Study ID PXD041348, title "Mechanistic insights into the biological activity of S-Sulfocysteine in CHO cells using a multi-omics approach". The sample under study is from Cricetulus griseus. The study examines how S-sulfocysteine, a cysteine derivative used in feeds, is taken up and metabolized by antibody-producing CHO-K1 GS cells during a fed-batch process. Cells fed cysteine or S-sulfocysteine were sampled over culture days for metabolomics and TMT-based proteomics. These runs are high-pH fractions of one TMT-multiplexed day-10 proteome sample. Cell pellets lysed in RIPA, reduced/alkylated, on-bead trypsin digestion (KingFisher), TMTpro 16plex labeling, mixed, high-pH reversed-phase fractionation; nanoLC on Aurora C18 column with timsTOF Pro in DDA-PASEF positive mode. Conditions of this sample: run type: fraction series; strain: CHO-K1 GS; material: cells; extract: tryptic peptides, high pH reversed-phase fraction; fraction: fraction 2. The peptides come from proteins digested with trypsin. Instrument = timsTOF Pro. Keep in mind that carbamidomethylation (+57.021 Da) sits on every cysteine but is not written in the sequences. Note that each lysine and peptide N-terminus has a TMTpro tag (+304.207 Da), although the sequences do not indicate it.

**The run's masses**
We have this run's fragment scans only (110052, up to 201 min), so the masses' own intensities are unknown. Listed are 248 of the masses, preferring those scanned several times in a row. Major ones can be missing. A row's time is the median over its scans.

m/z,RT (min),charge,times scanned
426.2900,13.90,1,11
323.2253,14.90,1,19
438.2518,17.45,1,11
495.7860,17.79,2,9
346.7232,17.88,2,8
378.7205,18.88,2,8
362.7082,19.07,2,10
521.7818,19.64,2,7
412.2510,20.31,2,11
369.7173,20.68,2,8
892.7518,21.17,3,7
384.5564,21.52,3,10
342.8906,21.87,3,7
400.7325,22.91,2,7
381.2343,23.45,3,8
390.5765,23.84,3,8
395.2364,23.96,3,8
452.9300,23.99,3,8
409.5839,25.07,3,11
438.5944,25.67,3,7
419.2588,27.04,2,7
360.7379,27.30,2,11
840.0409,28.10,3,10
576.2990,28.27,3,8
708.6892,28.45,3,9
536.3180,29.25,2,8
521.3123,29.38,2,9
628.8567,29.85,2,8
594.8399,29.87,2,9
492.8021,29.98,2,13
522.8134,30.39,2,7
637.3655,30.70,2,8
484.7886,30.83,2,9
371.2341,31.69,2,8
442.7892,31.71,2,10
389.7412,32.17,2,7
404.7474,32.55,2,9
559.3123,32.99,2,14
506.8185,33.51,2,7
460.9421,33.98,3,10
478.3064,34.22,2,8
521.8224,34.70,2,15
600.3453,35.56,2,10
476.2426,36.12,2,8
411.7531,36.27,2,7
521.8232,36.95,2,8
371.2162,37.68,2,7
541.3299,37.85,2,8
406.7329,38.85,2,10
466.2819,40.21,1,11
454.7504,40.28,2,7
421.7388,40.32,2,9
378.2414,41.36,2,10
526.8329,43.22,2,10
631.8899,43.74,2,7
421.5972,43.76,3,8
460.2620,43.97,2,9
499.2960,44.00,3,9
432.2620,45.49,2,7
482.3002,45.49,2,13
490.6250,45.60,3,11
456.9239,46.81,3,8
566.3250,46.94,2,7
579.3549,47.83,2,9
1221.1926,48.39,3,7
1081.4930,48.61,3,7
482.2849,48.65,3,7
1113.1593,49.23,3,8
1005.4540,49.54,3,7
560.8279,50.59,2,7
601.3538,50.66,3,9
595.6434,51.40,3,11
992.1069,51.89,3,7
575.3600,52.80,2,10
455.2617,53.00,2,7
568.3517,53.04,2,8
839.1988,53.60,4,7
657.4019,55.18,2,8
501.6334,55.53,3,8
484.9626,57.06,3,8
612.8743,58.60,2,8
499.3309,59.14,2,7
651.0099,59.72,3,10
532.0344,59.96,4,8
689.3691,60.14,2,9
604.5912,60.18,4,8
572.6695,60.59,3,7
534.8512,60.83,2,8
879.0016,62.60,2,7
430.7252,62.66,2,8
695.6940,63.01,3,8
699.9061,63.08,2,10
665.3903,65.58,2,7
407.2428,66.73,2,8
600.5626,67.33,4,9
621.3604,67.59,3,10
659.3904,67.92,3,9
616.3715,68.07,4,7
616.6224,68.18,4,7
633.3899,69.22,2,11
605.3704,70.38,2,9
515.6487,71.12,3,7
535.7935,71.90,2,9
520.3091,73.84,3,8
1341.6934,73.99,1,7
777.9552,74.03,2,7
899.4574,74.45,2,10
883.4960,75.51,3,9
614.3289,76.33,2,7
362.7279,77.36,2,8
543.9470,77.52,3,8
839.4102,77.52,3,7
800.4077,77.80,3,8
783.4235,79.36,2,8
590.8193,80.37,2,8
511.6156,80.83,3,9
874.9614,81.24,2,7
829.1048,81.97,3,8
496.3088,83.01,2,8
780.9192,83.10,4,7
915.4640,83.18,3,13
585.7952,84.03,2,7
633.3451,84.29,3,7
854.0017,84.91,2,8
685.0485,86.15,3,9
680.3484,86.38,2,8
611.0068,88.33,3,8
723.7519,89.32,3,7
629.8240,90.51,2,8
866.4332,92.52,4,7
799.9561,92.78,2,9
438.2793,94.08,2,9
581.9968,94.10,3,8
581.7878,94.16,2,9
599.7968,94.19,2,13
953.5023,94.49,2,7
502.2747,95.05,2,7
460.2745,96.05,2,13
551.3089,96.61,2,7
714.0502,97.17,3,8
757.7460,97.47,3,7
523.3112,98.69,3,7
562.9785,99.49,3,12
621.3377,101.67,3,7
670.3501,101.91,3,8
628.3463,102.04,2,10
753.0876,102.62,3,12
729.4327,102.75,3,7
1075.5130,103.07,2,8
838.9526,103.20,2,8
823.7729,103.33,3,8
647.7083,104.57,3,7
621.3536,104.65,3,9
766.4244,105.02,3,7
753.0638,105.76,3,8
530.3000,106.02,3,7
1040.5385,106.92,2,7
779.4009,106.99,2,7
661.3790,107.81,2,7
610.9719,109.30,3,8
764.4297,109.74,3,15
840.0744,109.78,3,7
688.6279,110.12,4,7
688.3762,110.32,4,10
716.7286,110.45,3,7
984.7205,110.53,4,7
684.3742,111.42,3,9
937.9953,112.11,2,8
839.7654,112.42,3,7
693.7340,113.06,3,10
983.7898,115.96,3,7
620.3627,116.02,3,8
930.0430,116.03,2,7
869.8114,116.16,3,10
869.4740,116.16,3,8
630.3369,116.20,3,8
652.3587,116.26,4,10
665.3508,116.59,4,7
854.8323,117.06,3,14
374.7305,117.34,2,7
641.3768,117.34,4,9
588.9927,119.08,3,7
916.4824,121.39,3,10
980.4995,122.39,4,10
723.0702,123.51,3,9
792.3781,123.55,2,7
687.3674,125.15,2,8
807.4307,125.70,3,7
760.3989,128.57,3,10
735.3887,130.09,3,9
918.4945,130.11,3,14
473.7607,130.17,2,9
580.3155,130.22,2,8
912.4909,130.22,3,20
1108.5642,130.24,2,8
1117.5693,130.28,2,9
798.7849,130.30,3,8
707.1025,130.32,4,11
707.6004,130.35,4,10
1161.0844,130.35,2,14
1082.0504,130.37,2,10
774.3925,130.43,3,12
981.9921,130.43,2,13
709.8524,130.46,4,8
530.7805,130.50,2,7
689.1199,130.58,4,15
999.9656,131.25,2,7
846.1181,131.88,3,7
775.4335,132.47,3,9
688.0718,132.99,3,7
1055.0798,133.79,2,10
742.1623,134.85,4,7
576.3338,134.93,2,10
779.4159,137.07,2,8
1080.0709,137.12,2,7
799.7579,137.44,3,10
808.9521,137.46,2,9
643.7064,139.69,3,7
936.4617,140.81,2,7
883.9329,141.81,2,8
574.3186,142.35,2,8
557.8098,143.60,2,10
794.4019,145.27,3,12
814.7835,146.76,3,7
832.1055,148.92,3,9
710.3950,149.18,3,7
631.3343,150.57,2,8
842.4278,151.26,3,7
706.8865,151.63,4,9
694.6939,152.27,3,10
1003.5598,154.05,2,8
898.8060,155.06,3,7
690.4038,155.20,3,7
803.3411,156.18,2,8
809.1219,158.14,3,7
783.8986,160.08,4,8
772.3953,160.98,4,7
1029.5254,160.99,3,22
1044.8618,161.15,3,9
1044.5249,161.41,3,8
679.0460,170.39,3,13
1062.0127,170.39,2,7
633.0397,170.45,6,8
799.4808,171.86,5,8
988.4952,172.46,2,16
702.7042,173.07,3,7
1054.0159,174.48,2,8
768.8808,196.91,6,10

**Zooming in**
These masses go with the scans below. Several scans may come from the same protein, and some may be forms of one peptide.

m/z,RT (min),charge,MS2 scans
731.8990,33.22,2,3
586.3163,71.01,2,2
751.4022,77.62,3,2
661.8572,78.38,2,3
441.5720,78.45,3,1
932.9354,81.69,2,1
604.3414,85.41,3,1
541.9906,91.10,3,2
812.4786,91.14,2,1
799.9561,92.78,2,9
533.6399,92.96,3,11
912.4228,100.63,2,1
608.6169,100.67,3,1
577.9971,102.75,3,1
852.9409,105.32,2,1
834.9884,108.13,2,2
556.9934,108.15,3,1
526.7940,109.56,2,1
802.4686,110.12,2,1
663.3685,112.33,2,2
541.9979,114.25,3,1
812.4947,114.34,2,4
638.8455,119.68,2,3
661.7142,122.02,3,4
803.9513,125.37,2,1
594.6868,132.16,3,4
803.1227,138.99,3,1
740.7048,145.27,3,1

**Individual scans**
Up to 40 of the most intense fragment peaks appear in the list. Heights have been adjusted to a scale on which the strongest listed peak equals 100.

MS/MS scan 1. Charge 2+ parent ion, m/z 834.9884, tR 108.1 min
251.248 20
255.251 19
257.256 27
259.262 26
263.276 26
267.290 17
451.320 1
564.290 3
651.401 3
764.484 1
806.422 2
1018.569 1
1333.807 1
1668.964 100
Fragment assignments:
451.320  y1
564.290  b3
651.401  y3
764.484  y4
806.422  b5
1018.569  b7
1668.964  prec
Sequence: SGDLEVLAEK
Confidence: 0.90
From: Acidic leucine-rich nuclear phosphoprotein 32 family member (Anp32a, A0A8C2QN80)

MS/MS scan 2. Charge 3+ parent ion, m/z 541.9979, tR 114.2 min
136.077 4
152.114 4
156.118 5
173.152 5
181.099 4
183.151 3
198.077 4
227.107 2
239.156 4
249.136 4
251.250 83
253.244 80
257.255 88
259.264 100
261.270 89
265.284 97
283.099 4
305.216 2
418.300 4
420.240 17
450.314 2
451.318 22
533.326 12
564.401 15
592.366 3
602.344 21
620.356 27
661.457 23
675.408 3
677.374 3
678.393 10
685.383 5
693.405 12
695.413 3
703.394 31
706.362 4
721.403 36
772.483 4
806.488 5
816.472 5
Fragment assignments:
305.216  cleaved tag
420.240  b1
451.318  y1
533.326  b2
564.401  y2
592.366  a3
602.344  b3-H2O
620.356  b3
661.457  y3
693.405  a4
703.394  b4-H2O
721.403  b4
772.483  y4-H2O
816.472  b5-H2O
Sequence: DISTLEPLK
Confidence: 0.50
Other possibilities: DLSTIEPLK (confidence 0.50)
Mass alone cannot separate the I and L versions.
From: Acidic leucine-rich nuclear phosphoprotein 32 family member (Anp32a, A0A8C2QN80)

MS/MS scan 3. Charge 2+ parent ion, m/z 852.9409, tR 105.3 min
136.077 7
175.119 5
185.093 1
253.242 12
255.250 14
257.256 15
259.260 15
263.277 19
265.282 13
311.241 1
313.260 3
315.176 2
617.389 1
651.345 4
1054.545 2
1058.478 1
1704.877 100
Fragment assignments:
136.077  immonium Y
175.119  y1
651.345  y5
1054.545  b7
1058.478  y8
1704.877  prec
Sequence: AASLEYDYEAIR
Confidence: 0.90
From: Leukocyte receptor cluster member 4 (Mboat7, A0A9J7GHD4)

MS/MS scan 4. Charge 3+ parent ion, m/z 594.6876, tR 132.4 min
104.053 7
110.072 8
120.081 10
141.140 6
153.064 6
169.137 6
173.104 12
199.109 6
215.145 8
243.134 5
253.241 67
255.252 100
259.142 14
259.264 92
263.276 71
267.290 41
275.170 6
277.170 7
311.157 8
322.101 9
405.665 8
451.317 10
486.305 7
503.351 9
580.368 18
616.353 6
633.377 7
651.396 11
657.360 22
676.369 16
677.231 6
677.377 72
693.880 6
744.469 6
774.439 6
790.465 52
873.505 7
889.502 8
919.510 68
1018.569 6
Against scan 1, the neutral mass is about 113.08 Da heavier. Shared peaks include that scan's y1 and y3. Shifted by that mass: scan 1's b3 to 677.377 (b4 here), b5 to 919.510 (b6 here).
Fragment assignments:
451.317  y1
580.368  y2
633.377  y3-H2O
651.396  y3
677.377  b4
790.465  b5
919.510  b6
1018.569  b7
Sequence: ISGDLEVLAEK
Confidence: 0.99
From: Acidic leucine-rich nuclear phosphoprotein 32 family member (Anp32a, A0A8C2QN80)

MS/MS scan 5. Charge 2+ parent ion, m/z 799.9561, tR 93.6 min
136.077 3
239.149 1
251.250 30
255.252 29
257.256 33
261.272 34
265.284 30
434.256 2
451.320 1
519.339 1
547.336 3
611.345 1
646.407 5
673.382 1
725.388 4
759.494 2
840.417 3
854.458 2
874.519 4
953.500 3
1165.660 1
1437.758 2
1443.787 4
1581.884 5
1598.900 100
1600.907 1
Fragment assignments:
434.256  b1
451.320  y1
519.339  a2
547.336  b2
611.345  y2
646.407  b3
725.388  y3
759.494  b4
840.417  y4
874.519  b5
953.500  y5
1165.660  y7
1598.900  prec
Sequence: ELVLDNCK
Confidence: 0.90
From: a variant or close relative of Acidic leucine-rich nuclear phosphoprotein 32 family member (Anp32a, A0A8C2QN80)

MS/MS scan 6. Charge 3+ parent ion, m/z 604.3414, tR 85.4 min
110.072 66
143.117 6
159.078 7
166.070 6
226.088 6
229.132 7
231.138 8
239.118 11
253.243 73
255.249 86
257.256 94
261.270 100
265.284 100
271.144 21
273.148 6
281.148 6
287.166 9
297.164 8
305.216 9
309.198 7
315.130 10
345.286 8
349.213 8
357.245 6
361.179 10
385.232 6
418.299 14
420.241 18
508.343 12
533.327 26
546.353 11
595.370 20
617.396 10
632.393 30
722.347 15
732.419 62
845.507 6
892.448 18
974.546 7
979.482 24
Fragment assignments:
305.216  cleaved tag
418.299  b1
508.343  y2
546.353  b2
595.370  y3
617.396  b3
732.419  b4
845.507  b5
974.546  b6
Sequence: LQADIENQSGK
Confidence: 0.90
From: Arrestin domain-containing protein 1 (I79_018902, G3I5Z1)

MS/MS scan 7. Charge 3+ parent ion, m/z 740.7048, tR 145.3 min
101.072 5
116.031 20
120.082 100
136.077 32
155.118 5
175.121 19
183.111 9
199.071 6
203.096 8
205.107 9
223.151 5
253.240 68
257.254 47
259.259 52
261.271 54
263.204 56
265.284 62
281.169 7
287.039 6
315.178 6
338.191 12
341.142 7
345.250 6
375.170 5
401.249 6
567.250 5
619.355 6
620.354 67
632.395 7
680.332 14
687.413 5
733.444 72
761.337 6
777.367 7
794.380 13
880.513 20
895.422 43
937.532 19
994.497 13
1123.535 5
Fragment assignments:
120.082  immonium F
136.077  immonium Y
175.121  y1
567.250  y4
620.354  b3
680.332  y5
733.444  b4
777.367  y6-NH3
794.380  y6
880.513  b5
895.422  y7
937.532  b6
994.497  y8
1123.535  y9
Sequence: SLDLFGCEVTNLNDYR
Confidence: 0.99
From: a variant or close relative of Acidic leucine-rich nuclear phosphoprotein 32 family member (Anp32a, A0A8C2QN80)

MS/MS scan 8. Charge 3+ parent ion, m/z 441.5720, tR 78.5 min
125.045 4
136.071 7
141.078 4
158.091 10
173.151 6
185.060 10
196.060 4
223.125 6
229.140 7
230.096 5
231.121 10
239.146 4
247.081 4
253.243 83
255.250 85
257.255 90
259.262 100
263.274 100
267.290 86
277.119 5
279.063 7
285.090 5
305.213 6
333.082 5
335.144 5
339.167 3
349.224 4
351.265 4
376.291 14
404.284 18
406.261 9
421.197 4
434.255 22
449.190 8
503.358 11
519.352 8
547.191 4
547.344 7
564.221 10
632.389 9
Fragment assignments:
158.091  y1-NH3
305.213  cleaved tag
335.144  y2
406.261  a1
434.255  b1
449.190  y3
519.352  a2
547.191  y4-NH3
547.344  b2
564.221  y4
Sequence: ELVLDNCR
Confidence: 0.90
From: Acidic leucine-rich nuclear phosphoprotein 32 family member (Anp32a, A0A8C2QN80)

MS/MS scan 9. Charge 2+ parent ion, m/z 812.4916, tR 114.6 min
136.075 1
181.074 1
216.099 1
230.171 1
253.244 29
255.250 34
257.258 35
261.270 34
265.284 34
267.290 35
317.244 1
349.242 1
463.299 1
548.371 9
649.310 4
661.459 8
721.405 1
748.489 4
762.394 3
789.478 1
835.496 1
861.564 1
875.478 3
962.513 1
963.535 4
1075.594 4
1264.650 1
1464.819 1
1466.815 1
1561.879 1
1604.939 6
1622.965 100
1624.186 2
Fragment assignments:
548.371  y2
649.310  b3
661.459  y3
748.489  y4
762.394  b4
861.564  y5
875.478  b5
962.513  b6
1075.594  b7
1622.965  prec
Sequence: DNDLISLPK selected as M+1
Confidence: 0.75
From: Ras suppressor protein 1 (Rsu1, G3HN65), if the peptide is right

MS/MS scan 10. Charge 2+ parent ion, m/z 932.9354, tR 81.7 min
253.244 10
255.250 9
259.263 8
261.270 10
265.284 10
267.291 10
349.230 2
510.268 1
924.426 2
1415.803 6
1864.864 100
Fragment assignments:
510.268  y4
924.426  prec-NH3++
1864.864  prec
Sequence: NIMDNSSSSDFTSR
Confidence: 0.60
From: Calmodulin regulated spectrin-associated protein family, member 2 (Camsap2, A0A8C2M078), if the peptide is right

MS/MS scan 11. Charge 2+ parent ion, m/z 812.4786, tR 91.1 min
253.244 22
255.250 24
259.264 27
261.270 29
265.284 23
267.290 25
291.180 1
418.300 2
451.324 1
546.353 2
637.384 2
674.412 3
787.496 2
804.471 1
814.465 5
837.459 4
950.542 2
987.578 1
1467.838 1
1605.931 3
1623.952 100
Fragment assignments:
418.300  b1
451.324  y1
546.353  b2
637.384  y3
674.412  b3
787.496  b4
837.459  y5
950.542  y6
987.578  b6
1623.952  prec
Sequence: IQQIAEGEK
Confidence: 0.90
From: Flotillin (Flot2, G3I7X1)

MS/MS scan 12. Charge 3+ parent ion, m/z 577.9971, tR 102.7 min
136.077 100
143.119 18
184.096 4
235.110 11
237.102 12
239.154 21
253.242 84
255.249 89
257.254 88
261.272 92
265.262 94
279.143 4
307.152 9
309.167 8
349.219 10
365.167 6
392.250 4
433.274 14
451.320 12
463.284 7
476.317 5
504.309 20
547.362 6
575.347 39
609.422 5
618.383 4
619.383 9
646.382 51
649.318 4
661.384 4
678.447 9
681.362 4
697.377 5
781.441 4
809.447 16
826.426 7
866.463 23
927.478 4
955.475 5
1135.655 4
Fragment assignments:
392.250  b1
451.320  y1
463.284  b2
678.447  y3
826.426  b5
927.478  a6
955.475  b6
Sequence: SAFSEEVNIK
Confidence: 0.90
From: Flotillin (Flot2, G3I7X1)

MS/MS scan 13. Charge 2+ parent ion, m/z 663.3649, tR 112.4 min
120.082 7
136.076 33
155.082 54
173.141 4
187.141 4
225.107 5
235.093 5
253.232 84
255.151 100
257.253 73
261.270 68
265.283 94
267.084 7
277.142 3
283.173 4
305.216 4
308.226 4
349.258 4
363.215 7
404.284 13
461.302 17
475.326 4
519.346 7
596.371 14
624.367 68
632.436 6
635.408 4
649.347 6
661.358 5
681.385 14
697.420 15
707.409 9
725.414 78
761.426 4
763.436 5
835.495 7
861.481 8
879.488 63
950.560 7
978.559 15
Fragment assignments:
136.076  immonium Y
235.093  y2
305.216  cleaved tag
404.284  b1
461.302  b2
596.371  a3
624.367  b3
697.420  a4
707.409  b4-H2O
725.414  b4
861.481  b6-H2O
879.488  b6
950.560  a7
978.559  b7
Sequence: VGYTPGVLTD
Confidence: 0.99
From: Glyoxylate reductase/hydroxypyruvate reductase (Grhpr, A0A3L7I372)

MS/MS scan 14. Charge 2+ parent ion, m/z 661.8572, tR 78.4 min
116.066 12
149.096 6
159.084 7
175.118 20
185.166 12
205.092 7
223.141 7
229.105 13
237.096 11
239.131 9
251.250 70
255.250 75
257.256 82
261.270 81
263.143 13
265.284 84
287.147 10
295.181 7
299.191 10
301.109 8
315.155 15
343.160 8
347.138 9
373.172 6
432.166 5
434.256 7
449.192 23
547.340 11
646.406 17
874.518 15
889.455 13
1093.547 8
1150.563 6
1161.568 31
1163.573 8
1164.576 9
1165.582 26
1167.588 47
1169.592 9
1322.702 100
Same neutral mass as scan 8, in a different charge state and at about the same time. Shared peaks include scan 8's b1, b2 and y3.
Fragment assignments:
175.118  y1
432.166  y3-NH3
434.256  b1
449.192  y3
547.340  b2
646.406  b3
874.518  b5
889.455  y7
1322.702  prec
Sequence: ELVLDNCR
Confidence: 0.90
From: Acidic leucine-rich nuclear phosphoprotein 32 family member (Anp32a, A0A8C2QN80)

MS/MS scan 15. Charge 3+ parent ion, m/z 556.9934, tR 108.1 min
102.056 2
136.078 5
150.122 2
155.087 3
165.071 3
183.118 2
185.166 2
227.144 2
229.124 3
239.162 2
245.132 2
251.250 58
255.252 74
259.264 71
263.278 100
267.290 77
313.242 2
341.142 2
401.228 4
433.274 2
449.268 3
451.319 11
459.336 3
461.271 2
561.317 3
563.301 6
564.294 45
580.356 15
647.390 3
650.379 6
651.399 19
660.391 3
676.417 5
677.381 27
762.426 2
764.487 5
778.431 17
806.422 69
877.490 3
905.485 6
The same neutral mass as scan 1, at another charge and at about the same time. The peaks in common include scan 1's b3, b5, y1, y3 and y4.
Fragment assignments:
102.056  immonium E
449.268  b2
451.319  y1
564.294  b3
580.356  y2
651.399  y3
677.381  b4
764.487  y4
778.431  a5
806.422  b5
877.490  a6
905.485  b6
Sequence: SGDLEVLAEK
Confidence: 0.99
From: Acidic leucine-rich nuclear phosphoprotein 32 family member (Anp32a, A0A8C2QN80)

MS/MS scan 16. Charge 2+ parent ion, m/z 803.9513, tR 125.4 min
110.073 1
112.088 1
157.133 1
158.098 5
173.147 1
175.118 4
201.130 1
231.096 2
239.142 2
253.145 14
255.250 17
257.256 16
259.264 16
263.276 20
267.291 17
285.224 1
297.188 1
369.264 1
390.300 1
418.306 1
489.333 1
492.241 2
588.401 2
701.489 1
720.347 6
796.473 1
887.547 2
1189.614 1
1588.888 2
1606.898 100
Fragment assignments:
112.088  immonium R-NH3
175.118  y1
390.300  a1
489.333  b2
492.241  y4
588.401  b3
701.489  b4
720.347  y6
887.547  b6
1189.614  y11
1606.898  prec
Sequence: IAVIADLDTESR
Confidence: 0.90
From: Calcium activated nucleotidase 1 (Cant1, A0A8C2MGA9)

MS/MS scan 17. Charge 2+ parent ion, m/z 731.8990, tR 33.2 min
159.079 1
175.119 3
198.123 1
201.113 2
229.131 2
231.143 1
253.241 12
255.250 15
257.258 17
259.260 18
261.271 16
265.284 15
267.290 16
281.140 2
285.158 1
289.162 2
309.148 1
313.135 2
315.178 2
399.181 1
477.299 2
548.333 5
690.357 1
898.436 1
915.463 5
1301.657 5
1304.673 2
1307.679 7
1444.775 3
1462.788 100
Fragment assignments:
175.119  y1
229.131  y2-NH3
477.299  b2
548.333  b3
690.357  y7
898.436  y9-NH3
915.463  y9
1462.788  prec
Sequence: TAAPQAASSQAR
Confidence: 0.90
From: Leukocyte receptor cluster member 4 (Mboat7, A0A9J7GHD4)

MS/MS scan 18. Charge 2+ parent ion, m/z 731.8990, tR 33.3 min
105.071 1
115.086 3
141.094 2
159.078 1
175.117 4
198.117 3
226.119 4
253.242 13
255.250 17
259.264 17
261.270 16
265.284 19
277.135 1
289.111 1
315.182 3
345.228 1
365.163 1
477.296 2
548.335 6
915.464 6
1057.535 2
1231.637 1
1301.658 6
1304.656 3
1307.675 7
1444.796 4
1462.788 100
Same precursor as scan 17 and at about the same time. The peaks in common include scan 17's b2, b3, y1 and y9.
Fragment assignments:
175.117  y1
477.296  b2
548.335  b3
915.464  y9
1057.535  y11
1462.788  prec
Sequence: TAAPQAASSQAR
Confidence: 0.90
From: Leukocyte receptor cluster member 4 (Mboat7, A0A9J7GHD4)

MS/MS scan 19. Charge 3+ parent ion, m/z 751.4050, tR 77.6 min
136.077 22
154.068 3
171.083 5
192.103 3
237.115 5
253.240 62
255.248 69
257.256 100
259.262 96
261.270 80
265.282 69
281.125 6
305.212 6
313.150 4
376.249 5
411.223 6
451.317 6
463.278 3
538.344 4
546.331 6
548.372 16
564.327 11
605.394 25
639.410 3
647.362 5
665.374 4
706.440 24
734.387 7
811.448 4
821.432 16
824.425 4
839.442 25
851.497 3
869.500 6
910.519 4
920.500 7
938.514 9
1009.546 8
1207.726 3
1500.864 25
Fragment assignments:
136.077  immonium Y
305.212  cleaved tag
376.249  b1
451.317  y1
463.278  b2
548.372  y2
564.327  b3
605.394  y3
647.362  b4-H2O
665.374  b4
706.440  y4
734.387  b5-H2O
811.448  a6
821.432  b6-H2O
839.442  b6
851.497  y5-H2O
869.500  y5
910.519  a7
920.500  b7-H2O
938.514  b7
1009.546  b8
Sequence: ASTTSSVASGTEYTGPK
Confidence: 0.99
From: Calmodulin regulated spectrin-associated protein family, member 2 (Camsap2, A0A8C2M078)

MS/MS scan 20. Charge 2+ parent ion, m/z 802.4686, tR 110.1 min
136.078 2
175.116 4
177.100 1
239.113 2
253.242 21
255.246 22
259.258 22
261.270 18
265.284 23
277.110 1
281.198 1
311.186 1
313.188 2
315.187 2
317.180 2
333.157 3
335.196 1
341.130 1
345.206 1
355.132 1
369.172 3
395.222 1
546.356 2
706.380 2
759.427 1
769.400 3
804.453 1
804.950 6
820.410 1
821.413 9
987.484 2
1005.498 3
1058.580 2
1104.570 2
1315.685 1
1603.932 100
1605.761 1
Fragment assignments:
175.116  y1
546.356  b2
759.427  y6
1058.580  y9
1603.932  prec
Sequence: QIAVETQEILR
Confidence: 0.90
From: Flotillin (Flot2, G3I7X1)

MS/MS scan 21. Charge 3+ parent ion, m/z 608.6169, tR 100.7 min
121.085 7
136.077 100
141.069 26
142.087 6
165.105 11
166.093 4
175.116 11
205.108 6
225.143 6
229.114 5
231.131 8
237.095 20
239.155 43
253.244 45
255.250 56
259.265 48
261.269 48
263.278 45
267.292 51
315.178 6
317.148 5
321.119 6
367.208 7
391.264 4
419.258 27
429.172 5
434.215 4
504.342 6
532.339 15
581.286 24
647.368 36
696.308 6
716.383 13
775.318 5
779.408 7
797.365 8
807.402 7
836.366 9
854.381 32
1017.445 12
Fragment assignments:
136.077  immonium Y
175.116  y1
391.264  a1
419.258  b1
434.215  y3
504.342  a2
532.339  b2
581.286  y4
647.368  b3
696.308  y5
779.408  a4
797.365  y6
807.402  b4
836.366  y7-H2O
854.381  y7
1017.445  y8
Sequence: NIDCYGTDFCVR
Confidence: 0.99
From: Leukocyte receptor cluster member 4 (Mboat7, A0A9J7GHD4)

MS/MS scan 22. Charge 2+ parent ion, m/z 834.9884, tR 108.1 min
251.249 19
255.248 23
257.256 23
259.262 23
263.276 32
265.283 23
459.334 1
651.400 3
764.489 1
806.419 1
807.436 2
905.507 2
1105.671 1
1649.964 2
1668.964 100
The same precursor as scan 1 and at about the same time. The peaks in common include that scan's b5, y3 and y4.
Fragment assignments:
651.400  y3
764.489  y4
806.419  b5
905.507  b6
1105.671  y7
1668.964  prec
Sequence: SGDLEVLAEK
Confidence: 0.90
From: Acidic leucine-rich nuclear phosphoprotein 32 family member (Anp32a, A0A8C2QN80)

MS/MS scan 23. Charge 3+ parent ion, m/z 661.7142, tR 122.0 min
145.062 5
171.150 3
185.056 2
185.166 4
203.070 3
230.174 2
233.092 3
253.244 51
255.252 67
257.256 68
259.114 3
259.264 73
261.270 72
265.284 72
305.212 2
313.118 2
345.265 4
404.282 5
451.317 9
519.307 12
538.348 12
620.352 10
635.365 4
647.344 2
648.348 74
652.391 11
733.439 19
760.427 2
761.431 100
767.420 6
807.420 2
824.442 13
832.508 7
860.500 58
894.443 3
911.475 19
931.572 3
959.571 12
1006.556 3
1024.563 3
Fragment assignments:
305.212  cleaved tag
404.282  b1
451.317  y1
519.307  b2
538.348  y2
620.352  a3
635.365  y3-NH3
648.348  b3
652.391  y3
733.439  a4
761.431  b4
767.420  y4
807.420  y5-NH3
824.442  y5
832.508  a5
860.500  b5
894.443  y6-NH3
911.475  y6
931.572  a6
959.571  b6
1006.556  y7-H2O
1024.563  y7
Sequence: VDEIVVLSGDNSK
Confidence: 0.99
From: Flotillin (Flot2, G3I7X1)

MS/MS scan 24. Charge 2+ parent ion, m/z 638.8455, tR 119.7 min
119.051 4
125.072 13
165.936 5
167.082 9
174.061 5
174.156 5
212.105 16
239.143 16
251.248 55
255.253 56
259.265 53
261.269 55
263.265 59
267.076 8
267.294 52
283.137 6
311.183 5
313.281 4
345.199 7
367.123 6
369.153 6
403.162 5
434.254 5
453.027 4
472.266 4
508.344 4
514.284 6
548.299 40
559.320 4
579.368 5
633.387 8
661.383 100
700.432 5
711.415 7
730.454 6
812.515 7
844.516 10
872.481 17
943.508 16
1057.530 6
Fragment assignments: none
Sequence: unassigned

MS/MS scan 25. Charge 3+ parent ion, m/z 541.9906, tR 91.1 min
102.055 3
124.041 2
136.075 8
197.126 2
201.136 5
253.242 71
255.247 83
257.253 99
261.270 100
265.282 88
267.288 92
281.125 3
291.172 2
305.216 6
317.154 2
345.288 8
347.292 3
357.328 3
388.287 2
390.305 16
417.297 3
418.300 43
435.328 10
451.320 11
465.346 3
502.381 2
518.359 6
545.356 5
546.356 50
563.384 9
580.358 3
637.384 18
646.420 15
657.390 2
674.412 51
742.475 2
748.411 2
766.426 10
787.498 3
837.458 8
Same neutral mass as scan 11, at another charge and at about the same time. Shared peaks include scan 11's b1, b2, b3, b4, y1, y3 and y5.
Fragment assignments:
102.055  immonium E
305.216  cleaved tag
390.305  a1
418.300  b1
451.320  y1
518.359  a2
546.356  b2
580.358  y2
637.384  y3
646.420  a3
657.390  b3-NH3
674.412  b3
748.411  y4-H2O
766.426  y4
787.498  b4
837.458  y5
Sequence: IQQIAEGEK
Confidence: 0.99
From: Flotillin (Flot2, G3I7X1)

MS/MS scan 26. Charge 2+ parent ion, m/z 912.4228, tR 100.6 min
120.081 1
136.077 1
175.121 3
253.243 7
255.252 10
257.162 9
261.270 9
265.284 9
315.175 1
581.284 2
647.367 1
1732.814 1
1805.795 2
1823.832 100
Same neutral mass as scan 21, in a different charge state and at about the same time. Shared peaks include that scan's b3, y1 and y4.
Fragment assignments:
120.081  immonium F
136.077  immonium Y
175.121  y1
257.162  y2-NH3
581.284  y4
647.367  b3
1823.832  prec
Sequence: NIDCYGTDFCVR
Confidence: 0.90
From: Leukocyte receptor cluster member 4 (Mboat7, A0A9J7GHD4)

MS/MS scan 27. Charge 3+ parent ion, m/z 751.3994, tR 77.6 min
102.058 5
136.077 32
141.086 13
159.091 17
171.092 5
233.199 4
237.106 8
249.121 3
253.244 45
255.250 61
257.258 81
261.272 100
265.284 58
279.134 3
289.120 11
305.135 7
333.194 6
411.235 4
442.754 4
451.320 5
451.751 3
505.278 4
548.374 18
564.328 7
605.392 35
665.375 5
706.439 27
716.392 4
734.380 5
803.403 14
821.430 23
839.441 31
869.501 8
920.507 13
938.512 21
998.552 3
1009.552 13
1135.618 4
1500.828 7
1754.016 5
Same precursor as scan 19 and at about the same time. The peaks in common include that scan's b6, b7, b8, y1, y2, y3, y4 and y5.
Fragment assignments:
136.077  immonium Y
451.320  y1
548.374  y2
564.328  b3
605.392  y3
665.375  b4
706.439  y4
821.430  b6-H2O
839.441  b6
869.501  y5
920.507  b7-H2O
938.512  b7
998.552  y6
1009.552  b8
Sequence: ASTTSSVASGTEYTGPK
Confidence: 0.99
From: Calmodulin regulated spectrin-associated protein family, member 2 (Camsap2, A0A8C2M078)

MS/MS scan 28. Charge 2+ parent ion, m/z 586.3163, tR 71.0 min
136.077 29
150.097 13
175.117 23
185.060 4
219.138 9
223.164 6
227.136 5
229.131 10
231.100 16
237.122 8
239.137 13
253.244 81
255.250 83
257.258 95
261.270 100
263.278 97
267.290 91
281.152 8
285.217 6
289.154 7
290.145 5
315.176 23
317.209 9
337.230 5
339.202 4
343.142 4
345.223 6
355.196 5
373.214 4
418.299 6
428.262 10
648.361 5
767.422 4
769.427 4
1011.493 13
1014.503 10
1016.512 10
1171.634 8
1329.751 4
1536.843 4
Fragment assignments:
136.077  immonium Y
175.117  y1
290.145  y2
418.299  b1
1171.634  prec
Sequence: LYSVDDR
Confidence: 0.90
From: Calcium activated nucleotidase 1 (Cant1, A0A8C2MGA9)

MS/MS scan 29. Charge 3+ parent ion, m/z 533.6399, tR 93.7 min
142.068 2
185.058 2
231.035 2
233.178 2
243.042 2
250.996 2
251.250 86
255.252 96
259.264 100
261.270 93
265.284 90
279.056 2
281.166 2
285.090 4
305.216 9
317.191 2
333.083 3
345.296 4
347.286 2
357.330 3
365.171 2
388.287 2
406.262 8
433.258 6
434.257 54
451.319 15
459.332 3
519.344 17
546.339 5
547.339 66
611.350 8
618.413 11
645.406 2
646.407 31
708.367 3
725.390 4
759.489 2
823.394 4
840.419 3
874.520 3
The same neutral mass as scan 5, at another charge and at about the same time. Recurring here: that scan's b2, b3, b4, b5, y1, y2, y3 and y4.
Fragment assignments:
305.216  cleaved tag
406.262  a1
434.257  b1
451.319  y1
519.344  a2
547.339  b2
611.350  y2
618.413  a3
646.407  b3
708.367  y3-NH3
725.390  y3
759.489  b4
823.394  y4-NH3
840.419  y4
874.520  b5
Sequence: ELVLDNCK
Confidence: 0.99
From: a variant or close relative of Acidic leucine-rich nuclear phosphoprotein 32 family member (Anp32a, A0A8C2QN80)

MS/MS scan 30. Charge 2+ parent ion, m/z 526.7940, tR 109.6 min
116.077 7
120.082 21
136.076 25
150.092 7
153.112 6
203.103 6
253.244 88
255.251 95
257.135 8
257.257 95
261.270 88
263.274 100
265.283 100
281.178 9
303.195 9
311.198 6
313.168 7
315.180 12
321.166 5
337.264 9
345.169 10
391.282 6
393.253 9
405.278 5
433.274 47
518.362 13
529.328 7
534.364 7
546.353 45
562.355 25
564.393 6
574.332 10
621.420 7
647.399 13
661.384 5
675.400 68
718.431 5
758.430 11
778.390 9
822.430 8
Fragment assignments: none
Sequence: no confident match

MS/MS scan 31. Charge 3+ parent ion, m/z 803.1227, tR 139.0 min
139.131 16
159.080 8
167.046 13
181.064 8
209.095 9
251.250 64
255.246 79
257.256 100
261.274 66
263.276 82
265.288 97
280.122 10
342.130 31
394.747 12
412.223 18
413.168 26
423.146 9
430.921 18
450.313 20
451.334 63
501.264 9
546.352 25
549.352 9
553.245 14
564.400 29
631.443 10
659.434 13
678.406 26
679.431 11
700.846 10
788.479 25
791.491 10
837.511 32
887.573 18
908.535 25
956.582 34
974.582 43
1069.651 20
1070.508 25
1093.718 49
Fragment assignments:
342.130  internal-PED
413.168  internal-PEDA
546.352  b2
564.400  y2
631.443  a3
659.434  b3
679.431  y3
788.479  b4
837.511  y5
908.535  y6
956.582  b6-H2O
974.582  b6
1069.651  b7-H2O
Sequence: QIIEVSLPEDAASADLK
Confidence: 0.99
From: TRPM8 channel-associated factor 1 isoform X1 (LOC100753518, A0A9J7F1V5)

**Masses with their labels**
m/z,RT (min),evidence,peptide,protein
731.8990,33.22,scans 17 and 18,TAAPQAASSQAR,Mboat7
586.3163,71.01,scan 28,LYSVDDR,Cant1
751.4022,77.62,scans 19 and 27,ASTTSSVASGTEYTGPK,Camsap2
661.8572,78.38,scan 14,ELVLDNCR,Anp32a
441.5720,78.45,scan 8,ELVLDNCR,Anp32a
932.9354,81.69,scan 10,NIMDNSSSSDFTSR (uncertain),"Camsap2, if the peptide is right"
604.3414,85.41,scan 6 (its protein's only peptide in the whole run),LQADIENQSGK,Arrestin domain-containing protein 1 (G3I5Z1) (rests on one peptide)
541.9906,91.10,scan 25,IQQIAEGEK,Flot2
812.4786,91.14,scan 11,IQQIAEGEK,Flot2
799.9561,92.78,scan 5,ELVLDNCK,a variant or close relative of Anp32a
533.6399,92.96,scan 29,ELVLDNCK,a variant or close relative of Anp32a
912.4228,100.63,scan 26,NIDCYGTDFCVR,Mboat7
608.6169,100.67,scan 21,NIDCYGTDFCVR,Mboat7
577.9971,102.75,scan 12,SAFSEEVNIK,Flot2
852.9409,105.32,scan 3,AASLEYDYEAIR,Mboat7
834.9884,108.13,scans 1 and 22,SGDLEVLAEK,Anp32a
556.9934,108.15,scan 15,SGDLEVLAEK,Anp32a
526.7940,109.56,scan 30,unlabelled,-
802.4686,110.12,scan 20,QIAVETQEILR,Flot2
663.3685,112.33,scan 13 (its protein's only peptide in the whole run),VGYTPGVLTD,Grhpr (rests on one peptide)
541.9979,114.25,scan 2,DISTLEPLK (I or L uncertain),Anp32a
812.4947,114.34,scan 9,DNDLISLPK selected as M+1 (uncertain),"Rsu1, if the peptide is right"
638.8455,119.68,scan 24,unlabelled,-
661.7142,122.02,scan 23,VDEIVVLSGDNSK,Flot2
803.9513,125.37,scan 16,IAVIADLDTESR,Cant1
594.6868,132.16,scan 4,ISGDLEVLAEK,Anp32a
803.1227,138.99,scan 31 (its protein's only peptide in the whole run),QIIEVSLPEDAASADLK,TRPM8 channel-associated factor 1 isoform X1 (A0A9J7F1V5) (rests on one peptide)
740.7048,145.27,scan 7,SLDLFGCEVTNLNDYR,a variant or close relative of Anp32a

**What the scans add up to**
- Scans 1, 2, 4, 5, 7, 8, 14, 15, 22 and 29: 6 peptides of Acidic leucine-rich nuclear phosphoprotein 32 family member (Anp32a, A0A8C2QN80) or of its close relatives.
- Scans 3, 17, 18, 21 and 26: 3 peptides of Leukocyte receptor cluster member 4 (Mboat7, A0A9J7GHD4). These scans cover residues 289-312 and 457-468 of its 474 residues.
- Scans 11, 12, 20, 23 and 25: 4 peptides of Flotillin (Flot2, G3I7X1). These scans cover residues 224-233, 267-277, 297-305 and 378-390 of its 428 residues.
- Scans 16 and 28: 2 peptides of Calcium activated nucleotidase 1 (Cant1, A0A8C2MGA9). These scans cover residues 106-117 and 176-182 of its 434 residues.